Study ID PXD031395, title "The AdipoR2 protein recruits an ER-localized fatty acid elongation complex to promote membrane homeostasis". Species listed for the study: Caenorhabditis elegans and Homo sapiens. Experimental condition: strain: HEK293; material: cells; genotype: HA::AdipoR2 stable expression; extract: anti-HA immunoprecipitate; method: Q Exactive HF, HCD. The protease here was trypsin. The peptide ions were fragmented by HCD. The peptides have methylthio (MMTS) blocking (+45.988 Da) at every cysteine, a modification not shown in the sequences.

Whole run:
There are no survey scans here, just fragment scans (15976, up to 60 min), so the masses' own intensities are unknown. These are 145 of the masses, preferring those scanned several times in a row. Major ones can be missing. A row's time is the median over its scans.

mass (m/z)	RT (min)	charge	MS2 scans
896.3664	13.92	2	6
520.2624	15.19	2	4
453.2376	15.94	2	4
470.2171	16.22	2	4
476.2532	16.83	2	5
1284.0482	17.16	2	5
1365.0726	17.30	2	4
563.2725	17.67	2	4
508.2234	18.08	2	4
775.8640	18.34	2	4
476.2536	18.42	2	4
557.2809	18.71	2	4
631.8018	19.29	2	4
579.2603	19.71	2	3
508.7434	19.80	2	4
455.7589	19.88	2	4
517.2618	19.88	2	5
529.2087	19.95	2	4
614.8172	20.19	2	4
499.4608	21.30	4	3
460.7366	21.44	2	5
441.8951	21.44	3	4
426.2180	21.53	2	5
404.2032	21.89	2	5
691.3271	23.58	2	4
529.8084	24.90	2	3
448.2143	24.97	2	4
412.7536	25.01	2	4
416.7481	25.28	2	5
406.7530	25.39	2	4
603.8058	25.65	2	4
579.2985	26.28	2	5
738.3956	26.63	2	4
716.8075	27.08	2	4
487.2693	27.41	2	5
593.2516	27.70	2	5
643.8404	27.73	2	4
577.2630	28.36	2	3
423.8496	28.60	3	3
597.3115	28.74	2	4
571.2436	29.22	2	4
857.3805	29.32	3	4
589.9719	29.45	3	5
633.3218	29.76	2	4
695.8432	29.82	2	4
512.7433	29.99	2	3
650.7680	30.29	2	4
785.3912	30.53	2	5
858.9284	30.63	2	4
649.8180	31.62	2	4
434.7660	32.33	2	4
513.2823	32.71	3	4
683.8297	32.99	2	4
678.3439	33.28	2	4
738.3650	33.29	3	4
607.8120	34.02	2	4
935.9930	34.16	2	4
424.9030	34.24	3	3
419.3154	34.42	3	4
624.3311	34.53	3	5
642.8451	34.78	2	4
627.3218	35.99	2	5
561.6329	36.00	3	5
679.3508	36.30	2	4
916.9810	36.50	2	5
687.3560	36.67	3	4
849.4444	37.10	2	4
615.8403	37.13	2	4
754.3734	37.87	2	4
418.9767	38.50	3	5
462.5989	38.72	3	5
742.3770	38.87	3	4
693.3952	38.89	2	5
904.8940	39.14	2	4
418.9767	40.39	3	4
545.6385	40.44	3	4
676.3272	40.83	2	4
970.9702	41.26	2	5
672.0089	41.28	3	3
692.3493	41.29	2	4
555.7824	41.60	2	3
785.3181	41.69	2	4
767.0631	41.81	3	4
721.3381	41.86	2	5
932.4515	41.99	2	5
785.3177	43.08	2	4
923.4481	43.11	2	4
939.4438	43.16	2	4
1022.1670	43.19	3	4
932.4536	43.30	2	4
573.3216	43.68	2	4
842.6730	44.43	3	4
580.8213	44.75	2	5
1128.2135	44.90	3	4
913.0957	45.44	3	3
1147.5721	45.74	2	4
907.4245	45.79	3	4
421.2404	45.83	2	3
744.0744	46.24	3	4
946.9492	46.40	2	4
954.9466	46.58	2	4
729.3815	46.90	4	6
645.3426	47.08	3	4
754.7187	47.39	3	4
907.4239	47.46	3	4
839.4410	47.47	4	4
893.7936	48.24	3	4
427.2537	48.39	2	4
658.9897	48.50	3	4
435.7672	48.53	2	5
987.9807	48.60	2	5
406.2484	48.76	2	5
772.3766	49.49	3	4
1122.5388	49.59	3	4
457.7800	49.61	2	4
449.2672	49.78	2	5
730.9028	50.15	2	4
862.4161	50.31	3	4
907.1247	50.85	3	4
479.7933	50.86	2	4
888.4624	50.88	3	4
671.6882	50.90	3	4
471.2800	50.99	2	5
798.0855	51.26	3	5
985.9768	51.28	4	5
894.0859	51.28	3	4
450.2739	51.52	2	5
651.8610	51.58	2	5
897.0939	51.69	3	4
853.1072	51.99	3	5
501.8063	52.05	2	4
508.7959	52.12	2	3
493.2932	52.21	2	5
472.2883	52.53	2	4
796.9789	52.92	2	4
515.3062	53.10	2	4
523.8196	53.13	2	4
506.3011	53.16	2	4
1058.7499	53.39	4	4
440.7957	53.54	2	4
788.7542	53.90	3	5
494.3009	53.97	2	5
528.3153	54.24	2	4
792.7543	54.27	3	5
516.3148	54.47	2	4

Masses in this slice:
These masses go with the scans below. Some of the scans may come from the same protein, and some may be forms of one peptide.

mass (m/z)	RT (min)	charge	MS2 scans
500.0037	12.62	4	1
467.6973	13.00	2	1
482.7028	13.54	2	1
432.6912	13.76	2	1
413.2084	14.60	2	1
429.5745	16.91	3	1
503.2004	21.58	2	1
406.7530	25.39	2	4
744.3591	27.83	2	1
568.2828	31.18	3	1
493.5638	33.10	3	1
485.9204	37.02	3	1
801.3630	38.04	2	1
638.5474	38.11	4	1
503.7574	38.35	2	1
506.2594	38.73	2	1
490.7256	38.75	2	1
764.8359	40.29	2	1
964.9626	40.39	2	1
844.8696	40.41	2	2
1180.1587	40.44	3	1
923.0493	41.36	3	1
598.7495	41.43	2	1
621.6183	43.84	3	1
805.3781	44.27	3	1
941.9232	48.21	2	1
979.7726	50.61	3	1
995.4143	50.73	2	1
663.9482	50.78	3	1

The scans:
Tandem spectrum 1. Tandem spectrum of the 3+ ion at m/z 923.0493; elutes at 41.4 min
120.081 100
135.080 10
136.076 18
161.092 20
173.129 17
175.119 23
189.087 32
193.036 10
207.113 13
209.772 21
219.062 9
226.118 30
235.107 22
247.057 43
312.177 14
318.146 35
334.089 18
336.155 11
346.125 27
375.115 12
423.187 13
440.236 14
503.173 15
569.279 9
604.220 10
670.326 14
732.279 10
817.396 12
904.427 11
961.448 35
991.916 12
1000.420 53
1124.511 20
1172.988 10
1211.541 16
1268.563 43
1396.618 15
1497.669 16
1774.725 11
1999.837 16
Annotation:
- 175.119: y1
- 312.177: y2
- 440.236: y3
- 569.279: y4
- 670.326: y5
- 817.396: y6
- 904.427: y7
- 961.448: y8
- 1124.511: y9
- 1211.541: y10
- 1268.563: y11
- 1396.618: y12
- 1497.669: y13
- 1774.725: y15
- 1999.837: y17
- 1000.420: y17^2+
- 1172.988: y20^2+
- 189.087: b2
- 336.155: b3
- 423.187: b4
- 991.916: y17-17^2+
- 318.146: b3-18
- 161.092: a2
- 207.113: internal-SF-28
- 219.062: internal-PC-28
- 226.118: internal-PQ
- 235.107: internal-SF
- 247.057: internal-PC
- 334.089: internal-SPC
- 346.125: internal-PCV
- 375.115: internal-PQC
- 503.173: internal-PQCQ
- 604.220: internal-PQCQT
- 732.279: internal-PQCQTQ
- 120.081: immonium F
- 136.076: immonium Y
Sequence: TSFSPCVPQCQTQGSYGSFTEQHR
Reliability: 99%

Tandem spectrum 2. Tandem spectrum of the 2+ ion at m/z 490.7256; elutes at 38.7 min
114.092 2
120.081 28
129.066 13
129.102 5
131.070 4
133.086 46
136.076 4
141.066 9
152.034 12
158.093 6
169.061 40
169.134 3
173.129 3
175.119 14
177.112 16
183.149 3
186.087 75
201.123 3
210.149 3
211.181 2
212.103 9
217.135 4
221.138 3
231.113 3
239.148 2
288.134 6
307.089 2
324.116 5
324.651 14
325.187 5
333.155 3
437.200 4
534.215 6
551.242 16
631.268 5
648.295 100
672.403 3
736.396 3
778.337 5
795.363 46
Annotation:
- 175.119: y1
- 324.116: y2
- 437.200: y3
- 551.242: y4
- 648.295: y5
- 324.651: y5^2+
- 795.363: y6
- 186.087: b2
- 333.155: b3
- 307.089: y2-17
- 534.215: y4-17
- 631.268: y5-17
- 778.337: y6-17
- 169.061: b2-17
- 158.093: a2
- 212.103: internal-PN
- 325.187: internal-PNL
- 120.081: immonium F
Sequence: GQFPNLCR
Reliability: 99%

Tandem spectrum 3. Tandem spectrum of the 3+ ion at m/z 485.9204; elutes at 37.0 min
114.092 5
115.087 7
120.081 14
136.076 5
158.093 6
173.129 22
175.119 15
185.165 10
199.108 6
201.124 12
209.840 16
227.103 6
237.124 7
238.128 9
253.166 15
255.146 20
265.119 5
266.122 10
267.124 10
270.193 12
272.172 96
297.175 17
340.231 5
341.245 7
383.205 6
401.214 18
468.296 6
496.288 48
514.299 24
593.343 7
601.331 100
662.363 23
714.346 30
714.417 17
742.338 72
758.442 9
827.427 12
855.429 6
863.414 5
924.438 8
Annotation:
- 175.119: y1
- 272.172: y2
- 401.214: y3
- 514.299: y4
- 601.331: y5
- 714.417: y6
- 863.414: y7
- 270.193: b2
- 496.288: b4
- 593.343: b5
- 297.175: b5^2+
- 742.338: b6
- 855.429: b7
- 158.093: y1-17
- 255.146: y2-17
- 383.205: y3-18
- 253.166: b2-17
- 924.438: b8-18
- 468.296: a4
- 714.346: a6
- 827.427: a7
- 173.129: internal-IS-28
- 199.108: internal-PE-28
- 201.124: internal-IS
- 227.103: internal-PE
Sequence: LRPEPCISLEPR
Reliability: 99%

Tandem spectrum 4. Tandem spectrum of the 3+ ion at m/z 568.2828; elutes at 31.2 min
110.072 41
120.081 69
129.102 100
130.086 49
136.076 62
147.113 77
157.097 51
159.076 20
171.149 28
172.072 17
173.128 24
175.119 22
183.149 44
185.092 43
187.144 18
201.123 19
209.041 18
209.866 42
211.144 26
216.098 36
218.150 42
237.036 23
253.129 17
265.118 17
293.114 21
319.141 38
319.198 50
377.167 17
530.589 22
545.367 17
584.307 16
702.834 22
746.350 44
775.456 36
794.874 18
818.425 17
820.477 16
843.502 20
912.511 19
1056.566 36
Annotation:
- 147.113: y1
- 218.150: y2
- 319.198: y3
- 545.367: y5
- 775.456: y7
- 912.511: y8
- 1056.566: y10
- 702.834: y13^2+
- 746.350: y14^2+
- 794.874: y15^2+
- 211.144: b2
- 129.102: y1-18
- 130.086: y1-17
- 201.123: y2-17
- 584.307: y11-17^2+
- 183.149: a2
- 157.097: internal-PS-28
- 185.092: internal-PS
- 209.041: internal-SC-28
- 237.036: internal-SC
- 110.072: immonium H
Sequence: LPSCAQGSHTELLTAK selected as M+1
Reliability: 99%

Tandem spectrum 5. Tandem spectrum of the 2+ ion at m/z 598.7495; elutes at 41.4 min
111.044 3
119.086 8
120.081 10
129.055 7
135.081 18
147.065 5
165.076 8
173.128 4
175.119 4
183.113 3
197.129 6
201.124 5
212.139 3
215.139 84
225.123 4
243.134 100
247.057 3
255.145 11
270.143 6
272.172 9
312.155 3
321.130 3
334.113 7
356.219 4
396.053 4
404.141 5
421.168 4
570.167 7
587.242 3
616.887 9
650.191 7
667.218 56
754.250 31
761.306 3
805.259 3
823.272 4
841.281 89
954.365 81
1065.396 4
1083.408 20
Annotation:
- 175.119: y1
- 272.172: y2
- 421.168: y3
- 570.167: y4
- 667.218: y5
- 334.113: y5^2+
- 754.250: y6
- 841.281: y7
- 954.365: y8
- 1083.408: y9
- 243.134: b2
- 356.219: b3
- 255.145: y2-17
- 404.141: y3-17
- 650.191: y5-17
- 823.272: y7-18
- 1065.396: y9-18
- 225.123: b2-18
- 215.139: a2
- 173.128: internal-IS-28
- 183.113: internal-IS-18
- 201.124: internal-IS
- 247.057: internal-PC
- 396.053: internal-PCC
Sequence: IEISSPCCPR
Reliability: 99%

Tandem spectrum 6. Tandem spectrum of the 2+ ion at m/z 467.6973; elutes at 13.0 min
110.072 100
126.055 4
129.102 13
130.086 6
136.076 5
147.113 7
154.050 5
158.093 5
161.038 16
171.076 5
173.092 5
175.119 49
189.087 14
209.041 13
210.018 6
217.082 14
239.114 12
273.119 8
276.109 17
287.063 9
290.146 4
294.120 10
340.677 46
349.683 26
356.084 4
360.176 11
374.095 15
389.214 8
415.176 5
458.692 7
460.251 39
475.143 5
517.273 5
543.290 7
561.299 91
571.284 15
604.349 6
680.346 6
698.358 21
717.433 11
Annotation:
- 175.119: y1
- 290.146: y2
- 389.214: y3
- 460.251: y4
- 561.299: y5
- 698.358: y6
- 349.683: y6^2+
- 374.095: b3
- 475.143: b4
- 158.093: y1-17
- 273.119: y2-17
- 543.290: y5-18
- 680.346: y6-18
- 340.677: y6-18^2+
- 415.176: y7-18^2+
- 356.084: b3-18
- 209.041: a2
- 458.692: p-18^2+
- 173.092: internal-TA
- 239.114: internal-HT
- 287.063: internal-CH
- 110.072: immonium H
Sequence: SCHTAVDR
Reliability: 99%

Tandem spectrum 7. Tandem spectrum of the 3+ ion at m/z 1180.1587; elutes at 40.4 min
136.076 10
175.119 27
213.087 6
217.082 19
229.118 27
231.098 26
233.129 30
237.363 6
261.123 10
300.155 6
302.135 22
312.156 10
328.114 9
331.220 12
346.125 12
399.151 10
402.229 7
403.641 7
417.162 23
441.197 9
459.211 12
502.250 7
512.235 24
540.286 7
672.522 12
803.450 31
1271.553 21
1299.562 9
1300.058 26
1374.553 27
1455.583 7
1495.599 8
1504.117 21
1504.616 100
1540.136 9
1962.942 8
Annotation:
- 175.119: y1
- 331.220: y2
- 803.450: y6
- 402.229: y6^2+
- 1271.553: y24^2+
- 1300.058: y25^2+
- 1374.553: y26^2+
- 1504.616: y28^2+
- 1540.136: y29^2+
- 229.118: b2
- 459.211: b4
- 540.286: y4-17
- 1495.599: y28-18^2+
- 312.156: b3-18
- 441.197: b4-18
- 512.235: b5-18
- 213.087: internal-TE-18
- 217.082: internal-DT
- 231.098: internal-TE
- 233.129: internal-PY-28
- 261.123: internal-PY
- 302.135: internal-TEA
- 328.114: internal-DTE-18
- 346.125: internal-DTE
- 417.162: internal-DTEA
- 136.076: immonium Y
Sequence: LDTEAPYCGPSSYN[+0.9840]QGQESGAGCGPGDVFPERR selected as M+1
Reliability: 45%
Runners-up: LDTEAPYCGPSSYNQGQ[+0.9840]ESGAGCGPGDVFPERR selected as M+1 (15%); LDTEAPYCGPSSYNQ[+0.9840]GQESGAGCGPGDVFPERR selected as M+1 (15%); LDTEAPYCGPSSYNQGQESGAGCGPGDVFPERR selected as M+2 (15%)
The extra dalton could be deamidation or an isotope peak.

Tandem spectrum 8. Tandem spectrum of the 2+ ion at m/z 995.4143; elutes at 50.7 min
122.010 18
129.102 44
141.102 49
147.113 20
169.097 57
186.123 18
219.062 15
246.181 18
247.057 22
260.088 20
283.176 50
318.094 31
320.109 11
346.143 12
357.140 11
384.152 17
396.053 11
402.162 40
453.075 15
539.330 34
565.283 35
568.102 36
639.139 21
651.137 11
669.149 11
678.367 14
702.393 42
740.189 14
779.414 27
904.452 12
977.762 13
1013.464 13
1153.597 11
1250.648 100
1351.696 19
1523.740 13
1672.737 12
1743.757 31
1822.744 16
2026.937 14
Annotation:
- 147.113: y1
- 246.181: y2
- 565.283: y5
- 678.367: y6
- 779.414: y7
- 1153.597: y11
- 1250.648: y12
- 1351.696: y13
- 1523.740: y15
- 1672.737: y16
- 169.097: b2
- 318.094: b3
- 639.139: b6
- 740.189: b7
- 129.102: y1-18
- 141.102: a2
- 219.062: internal-PC-28
- 247.057: internal-PC
- 320.109: internal-LGC
- 396.053: internal-PCC
- 453.075: internal-PCCG
- 568.102: internal-PCCGD
- 669.149: internal-PCCGDT
Sequence: APCCGDTPSSTVTLGCLVK
Reliability: 99%

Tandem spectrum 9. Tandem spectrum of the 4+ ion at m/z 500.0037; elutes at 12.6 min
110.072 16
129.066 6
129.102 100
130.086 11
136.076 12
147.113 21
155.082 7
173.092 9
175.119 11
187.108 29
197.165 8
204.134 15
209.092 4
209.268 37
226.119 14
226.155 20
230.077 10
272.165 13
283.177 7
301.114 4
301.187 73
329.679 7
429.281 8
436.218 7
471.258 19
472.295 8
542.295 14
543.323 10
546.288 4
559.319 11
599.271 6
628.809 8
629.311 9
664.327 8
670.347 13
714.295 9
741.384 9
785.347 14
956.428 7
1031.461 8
Annotation:
- 147.113: y1
- 204.134: y2
- 301.187: y3
- 429.281: y4
- 543.323: y5
- 272.165: y5^2+
- 329.679: y6^2+
- 1031.461: y9
- 628.809: y11^2+
- 664.327: y12^2+
- 471.258: b4
- 542.295: b5
- 670.347: b6
- 741.384: b7
- 129.102: y1-18
- 130.086: y1-17
- 187.108: y2-17
- 283.177: y3-18
- 155.082: internal-PG
- 226.155: internal-PK
- 230.077: internal-ND
- 301.114: internal-NDA
- 714.295: internal-PKEEDN[+0.9840]
- 629.311: y11^2+ isotope
Sequence: KLNDAQAPKEEDN[+0.9840]NKPGK
Reliability: 95%

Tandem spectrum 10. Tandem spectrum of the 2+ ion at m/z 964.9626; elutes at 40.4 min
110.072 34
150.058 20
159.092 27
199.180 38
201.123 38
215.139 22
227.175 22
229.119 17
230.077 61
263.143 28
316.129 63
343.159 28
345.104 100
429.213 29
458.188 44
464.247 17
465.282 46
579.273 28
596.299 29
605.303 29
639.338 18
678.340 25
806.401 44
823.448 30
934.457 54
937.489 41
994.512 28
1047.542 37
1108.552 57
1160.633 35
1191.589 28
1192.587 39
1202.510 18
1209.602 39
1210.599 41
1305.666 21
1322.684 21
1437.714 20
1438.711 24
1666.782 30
Annotation: no ion series assigned
Sequence: no reliable match

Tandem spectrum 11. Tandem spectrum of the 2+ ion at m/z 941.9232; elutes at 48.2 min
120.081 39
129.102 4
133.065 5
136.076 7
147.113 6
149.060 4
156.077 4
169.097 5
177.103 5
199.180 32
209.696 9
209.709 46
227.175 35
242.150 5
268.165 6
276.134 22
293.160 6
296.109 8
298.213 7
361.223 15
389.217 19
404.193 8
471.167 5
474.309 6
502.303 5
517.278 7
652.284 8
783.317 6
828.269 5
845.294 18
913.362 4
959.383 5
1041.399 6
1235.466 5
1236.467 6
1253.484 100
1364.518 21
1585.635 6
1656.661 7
Annotation:
- 147.113: y1
- 296.109: y2
- 652.284: y5
- 783.317: y6
- 1041.399: y8
- 1253.484: y10
- 1585.635: y13
- 1656.661: y14
- 227.175: b2
- 298.213: b3
- 502.303: b5
- 129.102: y1-18
- 1235.466: y10-18
- 1236.467: y10-17
- 1364.518: y11-17
- 199.180: a2
- 474.309: a5
- 242.150: internal-LAG
- 276.134: internal-FQ
- 389.217: internal-LAGF
- 404.193: internal-AGFQ
- 120.081: immonium F
Sequence: ILAGFQPDEEMNEICK
Reliability: 99%

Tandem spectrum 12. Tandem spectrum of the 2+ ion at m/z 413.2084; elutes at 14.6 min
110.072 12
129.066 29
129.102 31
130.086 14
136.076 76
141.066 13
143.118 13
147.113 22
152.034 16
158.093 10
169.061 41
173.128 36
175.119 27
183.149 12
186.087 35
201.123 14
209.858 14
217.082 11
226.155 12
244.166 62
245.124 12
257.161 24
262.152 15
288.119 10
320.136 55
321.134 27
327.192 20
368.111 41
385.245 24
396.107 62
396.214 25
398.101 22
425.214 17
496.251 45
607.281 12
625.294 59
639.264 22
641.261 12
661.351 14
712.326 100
Annotation:
- 175.119: y1
- 262.152: y2
- 425.214: y3
- 496.251: y4
- 625.294: y5
- 712.326: y6
- 201.123: b2
- 158.093: y1-17
- 245.124: y2-17
- 607.281: y5-18
- 173.128: a2
- 288.119: internal-SEA
- 136.076: immonium Y
Sequence: LSEAYSR
Reliability: 99%

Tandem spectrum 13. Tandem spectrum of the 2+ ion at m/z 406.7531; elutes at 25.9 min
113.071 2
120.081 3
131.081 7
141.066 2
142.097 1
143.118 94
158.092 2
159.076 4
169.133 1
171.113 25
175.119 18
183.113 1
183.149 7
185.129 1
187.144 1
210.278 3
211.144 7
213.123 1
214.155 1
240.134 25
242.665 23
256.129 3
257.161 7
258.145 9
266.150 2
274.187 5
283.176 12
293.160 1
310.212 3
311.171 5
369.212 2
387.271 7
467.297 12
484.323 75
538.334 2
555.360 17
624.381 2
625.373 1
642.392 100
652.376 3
Annotation:
- 175.119: y1
- 274.187: y2
- 387.271: y3
- 484.323: y4
- 242.665: y4^2+
- 555.360: y5
- 642.392: y6
- 171.113: b2
- 258.145: b3
- 158.092: y1-17
- 257.161: y2-17
- 467.297: y4-17
- 538.334: y5-17
- 624.381: y6-18
- 240.134: b3-18
- 311.171: b4-18
- 143.118: a2
- 131.081: internal-AS-28
- 141.066: internal-AS-18
- 159.076: internal-AS
- 183.149: internal-PL-28
- 211.144: internal-PL
- 256.129: internal-SAP
- 310.212: internal-PLV
- 369.212: internal-SAPL
Sequence: VASAPLVR
Reliability: 45%
Runners-up: VASALPVR (25%); something else (30%)
The peaks leave doubt about the order of one residue pair.

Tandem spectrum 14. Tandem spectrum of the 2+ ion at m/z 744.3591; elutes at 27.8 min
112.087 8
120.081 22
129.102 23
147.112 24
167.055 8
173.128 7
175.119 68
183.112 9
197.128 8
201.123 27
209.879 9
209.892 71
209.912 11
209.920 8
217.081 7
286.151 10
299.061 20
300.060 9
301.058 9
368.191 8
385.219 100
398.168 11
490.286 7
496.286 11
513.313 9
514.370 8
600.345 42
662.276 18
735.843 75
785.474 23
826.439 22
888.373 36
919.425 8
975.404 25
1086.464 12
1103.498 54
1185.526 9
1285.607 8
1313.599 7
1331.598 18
Annotation:
- 175.119: y1
- 513.313: y4
- 600.345: y5
- 826.439: y7
- 1103.498: y9
- 1331.598: y11
- 385.219: b3
- 662.276: b5
- 888.373: b7
- 975.404: b8
- 1185.526: b10
- 1313.599: b11
- 286.151: y2-17
- 496.286: y4-17
- 1086.464: y9-17
- 368.191: b3-17
- 1285.607: a11
- 735.843: p-17^2+
- 217.081: internal-ES
- 112.087: immonium R-17
Sequence: RLDQCPESPLQR
Reliability: 99%

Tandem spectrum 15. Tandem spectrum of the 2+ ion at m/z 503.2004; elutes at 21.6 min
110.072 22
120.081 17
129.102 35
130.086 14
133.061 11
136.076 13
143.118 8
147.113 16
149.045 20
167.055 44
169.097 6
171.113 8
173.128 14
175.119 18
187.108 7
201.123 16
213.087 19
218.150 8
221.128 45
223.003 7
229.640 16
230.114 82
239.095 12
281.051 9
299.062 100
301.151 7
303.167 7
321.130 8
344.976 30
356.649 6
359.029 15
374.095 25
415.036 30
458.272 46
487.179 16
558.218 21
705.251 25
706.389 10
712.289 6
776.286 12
Annotation:
- 133.061: y1
- 230.114: y2
- 301.151: y3
- 374.095: b3
- 487.179: b4
- 558.218: b5
- 705.251: b6
- 776.286: b7
- 213.087: y2-17
- 712.289: b7-64
- 110.072: immonium H
Sequence: SCHLAM[+15.9949]APN
Reliability: 99%

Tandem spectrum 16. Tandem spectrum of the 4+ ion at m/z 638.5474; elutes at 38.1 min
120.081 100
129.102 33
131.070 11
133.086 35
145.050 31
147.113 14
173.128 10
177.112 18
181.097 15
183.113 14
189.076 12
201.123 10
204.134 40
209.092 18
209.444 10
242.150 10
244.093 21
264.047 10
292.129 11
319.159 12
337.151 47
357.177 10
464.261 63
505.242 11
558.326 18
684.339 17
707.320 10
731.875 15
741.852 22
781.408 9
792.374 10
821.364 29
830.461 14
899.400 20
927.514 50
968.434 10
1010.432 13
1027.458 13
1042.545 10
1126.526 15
Annotation:
- 147.113: y1
- 204.134: y2
- 319.159: y3
- 505.242: y4
- 899.400: y7
- 1027.458: y8
- 1126.526: y9
- 684.339: y12^2+
- 741.852: y13^2+
- 792.374: y14^2+
- 558.326: b5
- 707.320: b6
- 821.364: b7
- 968.434: b8
- 129.102: y1-18
- 1010.432: y8-17
- 173.128: internal-TV-28
- 183.113: internal-TV-18
- 201.123: internal-TV
- 242.150: internal-GAL
- 244.093: internal-DGA
- 264.047: internal-CN
- 357.177: internal-DGAL
- 120.081: immonium F
Sequence: KTQTVCNFTDGALVQHQEWDGK
Reliability: 99%

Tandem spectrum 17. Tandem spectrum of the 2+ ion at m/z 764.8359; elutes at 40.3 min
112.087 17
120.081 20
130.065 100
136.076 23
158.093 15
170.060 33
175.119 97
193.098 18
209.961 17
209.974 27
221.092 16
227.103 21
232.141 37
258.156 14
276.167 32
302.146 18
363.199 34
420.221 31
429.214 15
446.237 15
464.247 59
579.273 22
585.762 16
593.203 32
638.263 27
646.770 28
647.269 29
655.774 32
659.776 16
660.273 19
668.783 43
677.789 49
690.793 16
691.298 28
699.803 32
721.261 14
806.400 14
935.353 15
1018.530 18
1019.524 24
Annotation: no ion series assigned
Sequence: no peptide assigned

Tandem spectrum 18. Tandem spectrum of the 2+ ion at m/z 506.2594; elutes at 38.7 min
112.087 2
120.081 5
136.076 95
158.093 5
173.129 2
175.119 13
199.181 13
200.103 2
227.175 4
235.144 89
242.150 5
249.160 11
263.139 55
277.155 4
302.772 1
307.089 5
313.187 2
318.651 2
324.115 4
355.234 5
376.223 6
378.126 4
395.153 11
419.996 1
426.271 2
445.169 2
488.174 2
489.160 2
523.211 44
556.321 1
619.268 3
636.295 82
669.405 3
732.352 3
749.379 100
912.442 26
Annotation:
- 175.119: y1
- 324.115: y2
- 395.153: y3
- 523.211: y4
- 636.295: y5
- 318.651: y5^2+
- 749.379: y6
- 912.442: y7
- 263.139: b2
- 376.223: b3
- 158.093: y1-17
- 307.089: y2-17
- 378.126: y3-17
- 619.268: y5-17
- 732.352: y6-17
- 235.144: a2
- 199.181: internal-II-28
- 200.103: internal-QA
- 227.175: internal-II
- 242.150: internal-IQ
- 249.160: internal-YI-28
- 277.155: internal-YI
- 313.187: internal-IQA
- 355.234: internal-IIQ
- 426.271: internal-IIQA
- 112.087: immonium R-17
- 136.076: immonium Y
Sequence: VYIIQACR
Reliability: 99%

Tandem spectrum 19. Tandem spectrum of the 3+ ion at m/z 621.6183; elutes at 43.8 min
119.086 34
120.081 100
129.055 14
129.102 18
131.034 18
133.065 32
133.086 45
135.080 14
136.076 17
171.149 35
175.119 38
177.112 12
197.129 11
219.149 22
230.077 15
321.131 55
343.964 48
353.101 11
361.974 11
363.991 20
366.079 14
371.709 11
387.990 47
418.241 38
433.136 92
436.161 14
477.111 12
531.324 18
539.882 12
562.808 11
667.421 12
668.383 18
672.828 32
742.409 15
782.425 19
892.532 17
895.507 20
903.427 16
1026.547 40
Annotation:
- 175.119: y1
- 418.241: y4
- 531.324: y5
- 668.383: y6
- 782.425: y7
- 895.507: y8
- 1026.547: y9
- 230.077: b2
Sequence: NDQSCEIMLNHLATAR selected as M+1
Reliability: 99%

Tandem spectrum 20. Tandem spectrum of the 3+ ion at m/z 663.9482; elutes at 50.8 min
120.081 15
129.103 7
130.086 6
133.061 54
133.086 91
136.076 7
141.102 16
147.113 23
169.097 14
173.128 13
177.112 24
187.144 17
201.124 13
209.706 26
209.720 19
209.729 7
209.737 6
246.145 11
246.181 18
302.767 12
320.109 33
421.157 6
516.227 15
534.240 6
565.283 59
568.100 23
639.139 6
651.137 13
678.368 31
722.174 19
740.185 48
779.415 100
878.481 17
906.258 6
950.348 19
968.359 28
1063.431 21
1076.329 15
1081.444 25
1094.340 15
The same neutral mass as scan 8, at another charge and at about the same time. Recurring here: scan 8's b2, b6, b7, y1, y2, y5, y6 and y7.
Annotation:
- 147.113: y1
- 246.181: y2
- 565.283: y5
- 678.368: y6
- 779.415: y7
- 878.481: y8
- 169.097: b2
- 639.139: b6
- 740.185: b7
- 129.103: y1-18
- 130.086: y1-17
- 722.174: b7-18
- 906.258: b9-18
- 1094.340: b11-18
- 141.102: a2
- 173.128: internal-TV-28
- 201.124: internal-TV
- 320.109: internal-LGC
- 421.157: internal-TLGC
- 568.100: internal-PCCGD
Sequence: APCCGDTPSSTVTLGCLVK
Reliability: 99%

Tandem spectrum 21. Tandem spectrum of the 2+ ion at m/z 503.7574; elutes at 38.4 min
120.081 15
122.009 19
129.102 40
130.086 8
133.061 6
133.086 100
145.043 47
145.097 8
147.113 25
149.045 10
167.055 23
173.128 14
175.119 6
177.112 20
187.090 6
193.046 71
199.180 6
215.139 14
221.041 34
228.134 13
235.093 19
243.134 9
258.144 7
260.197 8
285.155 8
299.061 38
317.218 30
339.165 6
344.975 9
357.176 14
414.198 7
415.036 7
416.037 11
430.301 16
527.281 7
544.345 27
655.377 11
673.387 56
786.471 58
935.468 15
Annotation:
- 147.113: y1
- 260.197: y2
- 317.218: y3
- 430.301: y4
- 544.345: y5
- 673.387: y6
- 786.471: y7
- 935.468: y8
- 221.041: b2
- 129.102: y1-18
- 130.086: y1-17
- 655.377: y6-18
- 193.046: a2
- 215.139: internal-LE-28
- 228.134: internal-NL
- 243.134: internal-LE
- 285.155: internal-NLG
- 339.165: internal-LEN-18
- 357.176: internal-LEN
- 414.198: internal-ENLG
Sequence: ACLENLGLK
Reliability: 99%

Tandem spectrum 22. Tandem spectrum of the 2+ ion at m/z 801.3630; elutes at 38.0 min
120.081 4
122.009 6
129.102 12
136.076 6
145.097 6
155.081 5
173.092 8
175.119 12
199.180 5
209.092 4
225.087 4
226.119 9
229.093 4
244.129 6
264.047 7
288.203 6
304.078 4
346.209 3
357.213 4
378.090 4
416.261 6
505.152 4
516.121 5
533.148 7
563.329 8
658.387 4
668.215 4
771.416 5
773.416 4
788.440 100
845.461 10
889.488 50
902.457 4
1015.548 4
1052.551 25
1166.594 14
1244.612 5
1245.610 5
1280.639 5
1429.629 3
Annotation:
- 175.119: y1
- 288.203: y2
- 416.261: y3
- 563.329: y4
- 788.440: y6
- 889.488: y7
- 1052.551: y8
- 1166.594: y9
- 1280.639: y10
- 1429.629: y11
- 173.092: b2
- 771.416: y6-17
- 155.081: b2-18
- 304.078: b3-18
- 533.148: b5-17
- 145.097: a2
- 226.119: internal-PQ
- 229.093: internal-NN
- 264.047: internal-CN
- 378.090: internal-CNN
- 120.081: immonium F
- 136.076: immonium Y
Sequence: ATCNNYTPQFQLR
Reliability: 99%

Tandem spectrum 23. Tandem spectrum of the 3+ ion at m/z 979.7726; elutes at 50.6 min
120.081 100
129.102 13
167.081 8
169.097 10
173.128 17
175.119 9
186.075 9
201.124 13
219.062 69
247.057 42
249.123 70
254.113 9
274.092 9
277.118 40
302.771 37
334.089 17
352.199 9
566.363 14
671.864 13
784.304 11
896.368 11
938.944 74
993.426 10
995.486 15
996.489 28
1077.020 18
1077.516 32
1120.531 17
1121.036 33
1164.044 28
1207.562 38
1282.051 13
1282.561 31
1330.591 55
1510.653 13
Annotation:
- 175.119: y1
- 896.368: y7
- 993.426: y8
- 1510.653: y13
- 938.944: y16^2+
- 995.486: y17^2+
- 1077.020: y18^2+
- 1120.531: y19^2+
- 1164.044: y20^2+
- 1207.562: y21^2+
- 1282.051: y22^2+
- 1330.591: y23^2+
- 277.118: b2
- 352.199: y3-17
- 249.123: a2
- 219.062: internal-PC-28
- 247.057: internal-PC
- 334.089: internal-PCS
- 120.081: immonium F
- 1077.516: y18^2+ isotope
- 1121.036: y19^2+ isotope
- 1282.561: y22^2+ isotope
Sequence: FEPCSSSYLPLRPSEGFPNYCTPPR selected as M+1
Reliability: 99%

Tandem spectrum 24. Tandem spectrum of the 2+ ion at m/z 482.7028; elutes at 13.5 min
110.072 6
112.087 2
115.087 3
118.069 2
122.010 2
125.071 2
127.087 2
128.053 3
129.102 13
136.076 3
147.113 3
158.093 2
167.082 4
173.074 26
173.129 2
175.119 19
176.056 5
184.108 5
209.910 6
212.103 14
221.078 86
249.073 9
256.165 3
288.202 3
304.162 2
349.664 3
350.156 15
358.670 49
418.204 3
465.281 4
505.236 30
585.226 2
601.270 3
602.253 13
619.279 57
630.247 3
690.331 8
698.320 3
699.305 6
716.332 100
Annotation:
- 175.119: y1
- 304.162: y2
- 418.204: y3
- 505.236: y4
- 619.279: y5
- 716.332: y6
- 358.670: y6^2+
- 249.073: b2
- 158.093: y1-17
- 601.270: y5-18
- 602.253: y5-17
- 698.320: y6-18
- 699.305: y6-17
- 349.664: y6-18^2+
- 350.156: y6-17^2+
- 122.010: a1
- 221.078: a2
- 184.108: internal-PN-28
- 212.103: internal-PN
- 112.087: immonium R-17
Sequence: CVPNSNER
Reliability: 99%

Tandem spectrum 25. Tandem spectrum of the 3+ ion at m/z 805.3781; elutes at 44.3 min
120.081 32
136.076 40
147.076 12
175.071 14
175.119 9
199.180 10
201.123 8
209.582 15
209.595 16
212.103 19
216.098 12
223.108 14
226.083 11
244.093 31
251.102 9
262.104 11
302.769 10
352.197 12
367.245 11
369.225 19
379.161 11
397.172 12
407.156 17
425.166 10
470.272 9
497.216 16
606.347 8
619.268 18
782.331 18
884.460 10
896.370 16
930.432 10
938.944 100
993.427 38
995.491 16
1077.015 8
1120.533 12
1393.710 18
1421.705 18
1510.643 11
Annotation:
- 175.119: y1
- 369.225: y3
- 470.272: y4
- 619.268: y5
- 782.331: y6
- 896.370: y7
- 993.427: y8
- 497.216: y8^2+
- 1510.643: y13
- 938.944: y16^2+
- 995.491: y17^2+
- 1077.015: y18^2+
- 175.071: b2
- 262.104: b3
- 425.166: b4
- 1421.705: b13
- 352.197: y3-17
- 930.432: y16-17^2+
- 244.093: b3-18
- 407.156: b4-18
- 147.076: a2
- 397.172: a4
- 1393.710: a13
- 212.103: internal-PN
- 223.108: internal-SY-28
- 251.102: internal-SY
- 367.245: internal-PLR
- 120.081: immonium F
- 136.076: immonium Y
Sequence: SSSYLPLRPSEGFPNYCTPPR
Reliability: 99%

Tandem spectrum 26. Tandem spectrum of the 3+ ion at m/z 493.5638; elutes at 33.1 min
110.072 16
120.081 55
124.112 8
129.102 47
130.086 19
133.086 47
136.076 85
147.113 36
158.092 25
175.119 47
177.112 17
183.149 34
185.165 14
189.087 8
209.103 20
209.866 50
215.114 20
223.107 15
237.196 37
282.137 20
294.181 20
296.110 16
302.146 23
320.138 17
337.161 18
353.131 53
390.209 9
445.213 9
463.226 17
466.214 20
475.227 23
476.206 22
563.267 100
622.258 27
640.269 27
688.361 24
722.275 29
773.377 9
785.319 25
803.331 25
Annotation:
- 147.113: y1
- 296.110: y2
- 353.131: y3
- 466.214: y4
- 563.267: y5
- 282.137: y5^2+
- 209.103: b2
- 337.161: b3
- 640.269: b6
- 803.331: b7
- 129.102: y1-18
- 130.086: y1-17
- 320.138: b3-17
- 622.258: b6-18
- 785.319: b7-18
- 110.072: immonium H
- 136.076: immonium Y
Sequence: AHQSESYLPIGCK
Reliability: 99%

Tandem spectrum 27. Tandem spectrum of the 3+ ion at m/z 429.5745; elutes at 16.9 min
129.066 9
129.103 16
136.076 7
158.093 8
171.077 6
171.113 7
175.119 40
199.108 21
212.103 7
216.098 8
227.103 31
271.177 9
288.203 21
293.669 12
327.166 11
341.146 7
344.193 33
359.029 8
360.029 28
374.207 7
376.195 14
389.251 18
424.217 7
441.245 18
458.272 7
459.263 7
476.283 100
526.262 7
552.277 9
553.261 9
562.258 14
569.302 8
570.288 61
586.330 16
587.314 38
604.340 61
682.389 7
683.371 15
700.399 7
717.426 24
Annotation:
- 175.119: y1
- 288.203: y2
- 389.251: y3
- 476.283: y4
- 604.340: y5
- 717.426: y6
- 344.193: b3
- 441.245: b4
- 570.288: b5
- 683.371: b6
- 158.093: y1-17
- 271.177: y2-17
- 458.272: y4-18
- 586.330: y5-18
- 587.314: y5-17
- 293.669: y5-18^2+
- 700.399: y6-17
- 327.166: b3-17
- 424.217: b4-17
- 552.277: b5-18
- 553.261: b5-17
- 199.108: internal-PE-28
- 212.103: internal-NP
- 216.098: internal-TN
- 227.103: internal-PE
- 341.146: internal-NPE
Sequence: KTNPEIQSTLR
Reliability: 99%

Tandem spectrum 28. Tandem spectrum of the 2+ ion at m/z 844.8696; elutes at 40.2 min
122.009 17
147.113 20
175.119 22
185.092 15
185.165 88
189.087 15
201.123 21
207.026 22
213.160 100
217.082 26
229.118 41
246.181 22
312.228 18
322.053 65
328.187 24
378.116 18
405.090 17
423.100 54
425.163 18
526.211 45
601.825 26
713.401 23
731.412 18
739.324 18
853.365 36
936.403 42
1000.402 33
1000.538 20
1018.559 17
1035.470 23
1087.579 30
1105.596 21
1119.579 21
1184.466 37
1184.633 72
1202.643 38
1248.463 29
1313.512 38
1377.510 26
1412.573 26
Annotation:
- 175.119: y1
- 425.163: y3
- 526.211: y4
- 739.324: y6
- 853.365: y7
- 1000.402: y8
- 1248.463: y10
- 1377.510: y11
- 213.160: b2
- 312.228: b3
- 936.403: y8-64
- 1035.470: y9-64
- 1184.466: y10-64
- 1313.512: y11-64
- 1412.573: y12-64
- 185.165: a2
- 328.187: internal-VVE
- 378.116: internal-VEC
Sequence: LVVECVM[+15.9949]NNVTCTR
Reliability: 99%

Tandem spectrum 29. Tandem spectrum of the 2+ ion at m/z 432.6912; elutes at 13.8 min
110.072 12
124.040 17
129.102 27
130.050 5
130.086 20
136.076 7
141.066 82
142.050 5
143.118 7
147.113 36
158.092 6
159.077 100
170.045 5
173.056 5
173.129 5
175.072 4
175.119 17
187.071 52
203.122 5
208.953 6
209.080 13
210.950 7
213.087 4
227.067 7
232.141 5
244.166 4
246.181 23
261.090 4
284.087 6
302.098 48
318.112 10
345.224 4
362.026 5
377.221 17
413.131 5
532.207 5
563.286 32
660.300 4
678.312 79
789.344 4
Annotation:
- 147.113: y1
- 246.181: y2
- 377.221: y3
- 563.286: y5
- 678.312: y6
- 187.071: b2
- 302.098: b3
- 129.102: y1-18
- 130.086: y1-17
- 660.300: y6-18
- 789.344: y7-18
- 284.087: b3-18
- 159.077: a2
- 173.056: internal-DG
- 261.090: internal-EM
- 318.112: internal-GEM
Sequence: GEDGEMVK
Reliability: 99%

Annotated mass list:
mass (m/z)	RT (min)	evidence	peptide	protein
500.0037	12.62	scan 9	KLNDAQAPKEEDN[+0.9840]NKPGK	spa of Staphylococcus aureus, a contaminant
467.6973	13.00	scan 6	SCHTAVDR	LTF
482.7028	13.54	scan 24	CVPNSNER	LTF
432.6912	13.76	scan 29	GEDGEMVK	CASP14, a contaminant
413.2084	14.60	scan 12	LSEAYSR	BCAR3
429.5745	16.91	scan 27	KTNPEIQSTLR	CASP14, a contaminant
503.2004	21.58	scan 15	SCHLAM[+15.9949]APN	LTF
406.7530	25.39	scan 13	VASAPLVR (only a guess)	-
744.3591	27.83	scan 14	RLDQCPESPLQR	KPRP (or a close relative), a contaminant
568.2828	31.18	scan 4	LPSCAQGSHTELLTAK selected as M+1	BCAR3
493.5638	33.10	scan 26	AHQSESYLPIGCK	BCAR3
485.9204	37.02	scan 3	LRPEPCISLEPR	KPRP (or a close relative), a contaminant
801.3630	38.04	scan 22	ATCNNYTPQFQLR	KPRP (or a close relative), a contaminant
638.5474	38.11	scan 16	KTQTVCNFTDGALVQHQEWDGK	FABP5
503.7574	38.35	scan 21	ACLENLGLK	SERPINB5
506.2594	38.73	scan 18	VYIIQACR	CASP14, a contaminant
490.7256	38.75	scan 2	GQFPNLCR	LTF
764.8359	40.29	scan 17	unassigned	-
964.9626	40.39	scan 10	unassigned	-
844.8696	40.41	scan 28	LVVECVM[+15.9949]NNVTCTR	FABP5
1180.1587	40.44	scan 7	LDTEAPYCGPSSYN[+0.9840]QGQESGAGCGPGDVFPERR selected as M+1 (uncertain)	KPRP (or a close relative), a contaminant
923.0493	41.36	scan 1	TSFSPCVPQCQTQGSYGSFTEQHR	KPRP (or a close relative), a contaminant
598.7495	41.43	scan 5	IEISSPCCPR	KPRP (or a close relative), a contaminant
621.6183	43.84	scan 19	NDQSCEIMLNHLATAR selected as M+1	BCAR3
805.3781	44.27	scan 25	SSSYLPLRPSEGFPNYCTPPR	KPRP (or a close relative), a contaminant
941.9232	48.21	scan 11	ILAGFQPDEEMNEICK	BCAR3
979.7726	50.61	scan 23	FEPCSSSYLPLRPSEGFPNYCTPPR selected as M+1	KPRP (or a close relative), a contaminant
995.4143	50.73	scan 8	APCCGDTPSSTVTLGCLVK	-
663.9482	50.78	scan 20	APCCGDTPSSTVTLGCLVK	-

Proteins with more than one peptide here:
- Scans 1, 3, 5, 7, 14, 22, 23 and 25: 8 peptides of Keratinocyte proline-rich protein (KPRP, Q5T749), a common contaminant. These scans cover residues 199-211, 225-248, 275-299, 327-336, 387-398, 408-419 and 523-555 of its 579 residues.
- Scans 2, 6, 15 and 24: 4 peptides of Lactotransferrin (LTF, P02788). These scans cover residues 183-190, 477-484, 536-543 and 607-615 of its 710 residues.
- Scans 4, 11, 12, 19 and 26: 5 peptides of Breast cancer anti-estrogen resistance protein 3 (BCAR3, O75815). These scans cover residues 208-214, 335-347, 446-461, 733-748 and 764-779 of its 825 residues.
- Scans 16 and 28: 2 peptides of Fatty acid-binding protein 5 (FABP5, Q01469). These scans cover residues 82-103 and 116-129 of its 135 residues.
- Scans 18, 27 and 29: 3 peptides of Caspase-14 (CASP14, P31944), a common contaminant. These scans cover residues 97-104, 126-133 and 226-236 of its 242 residues.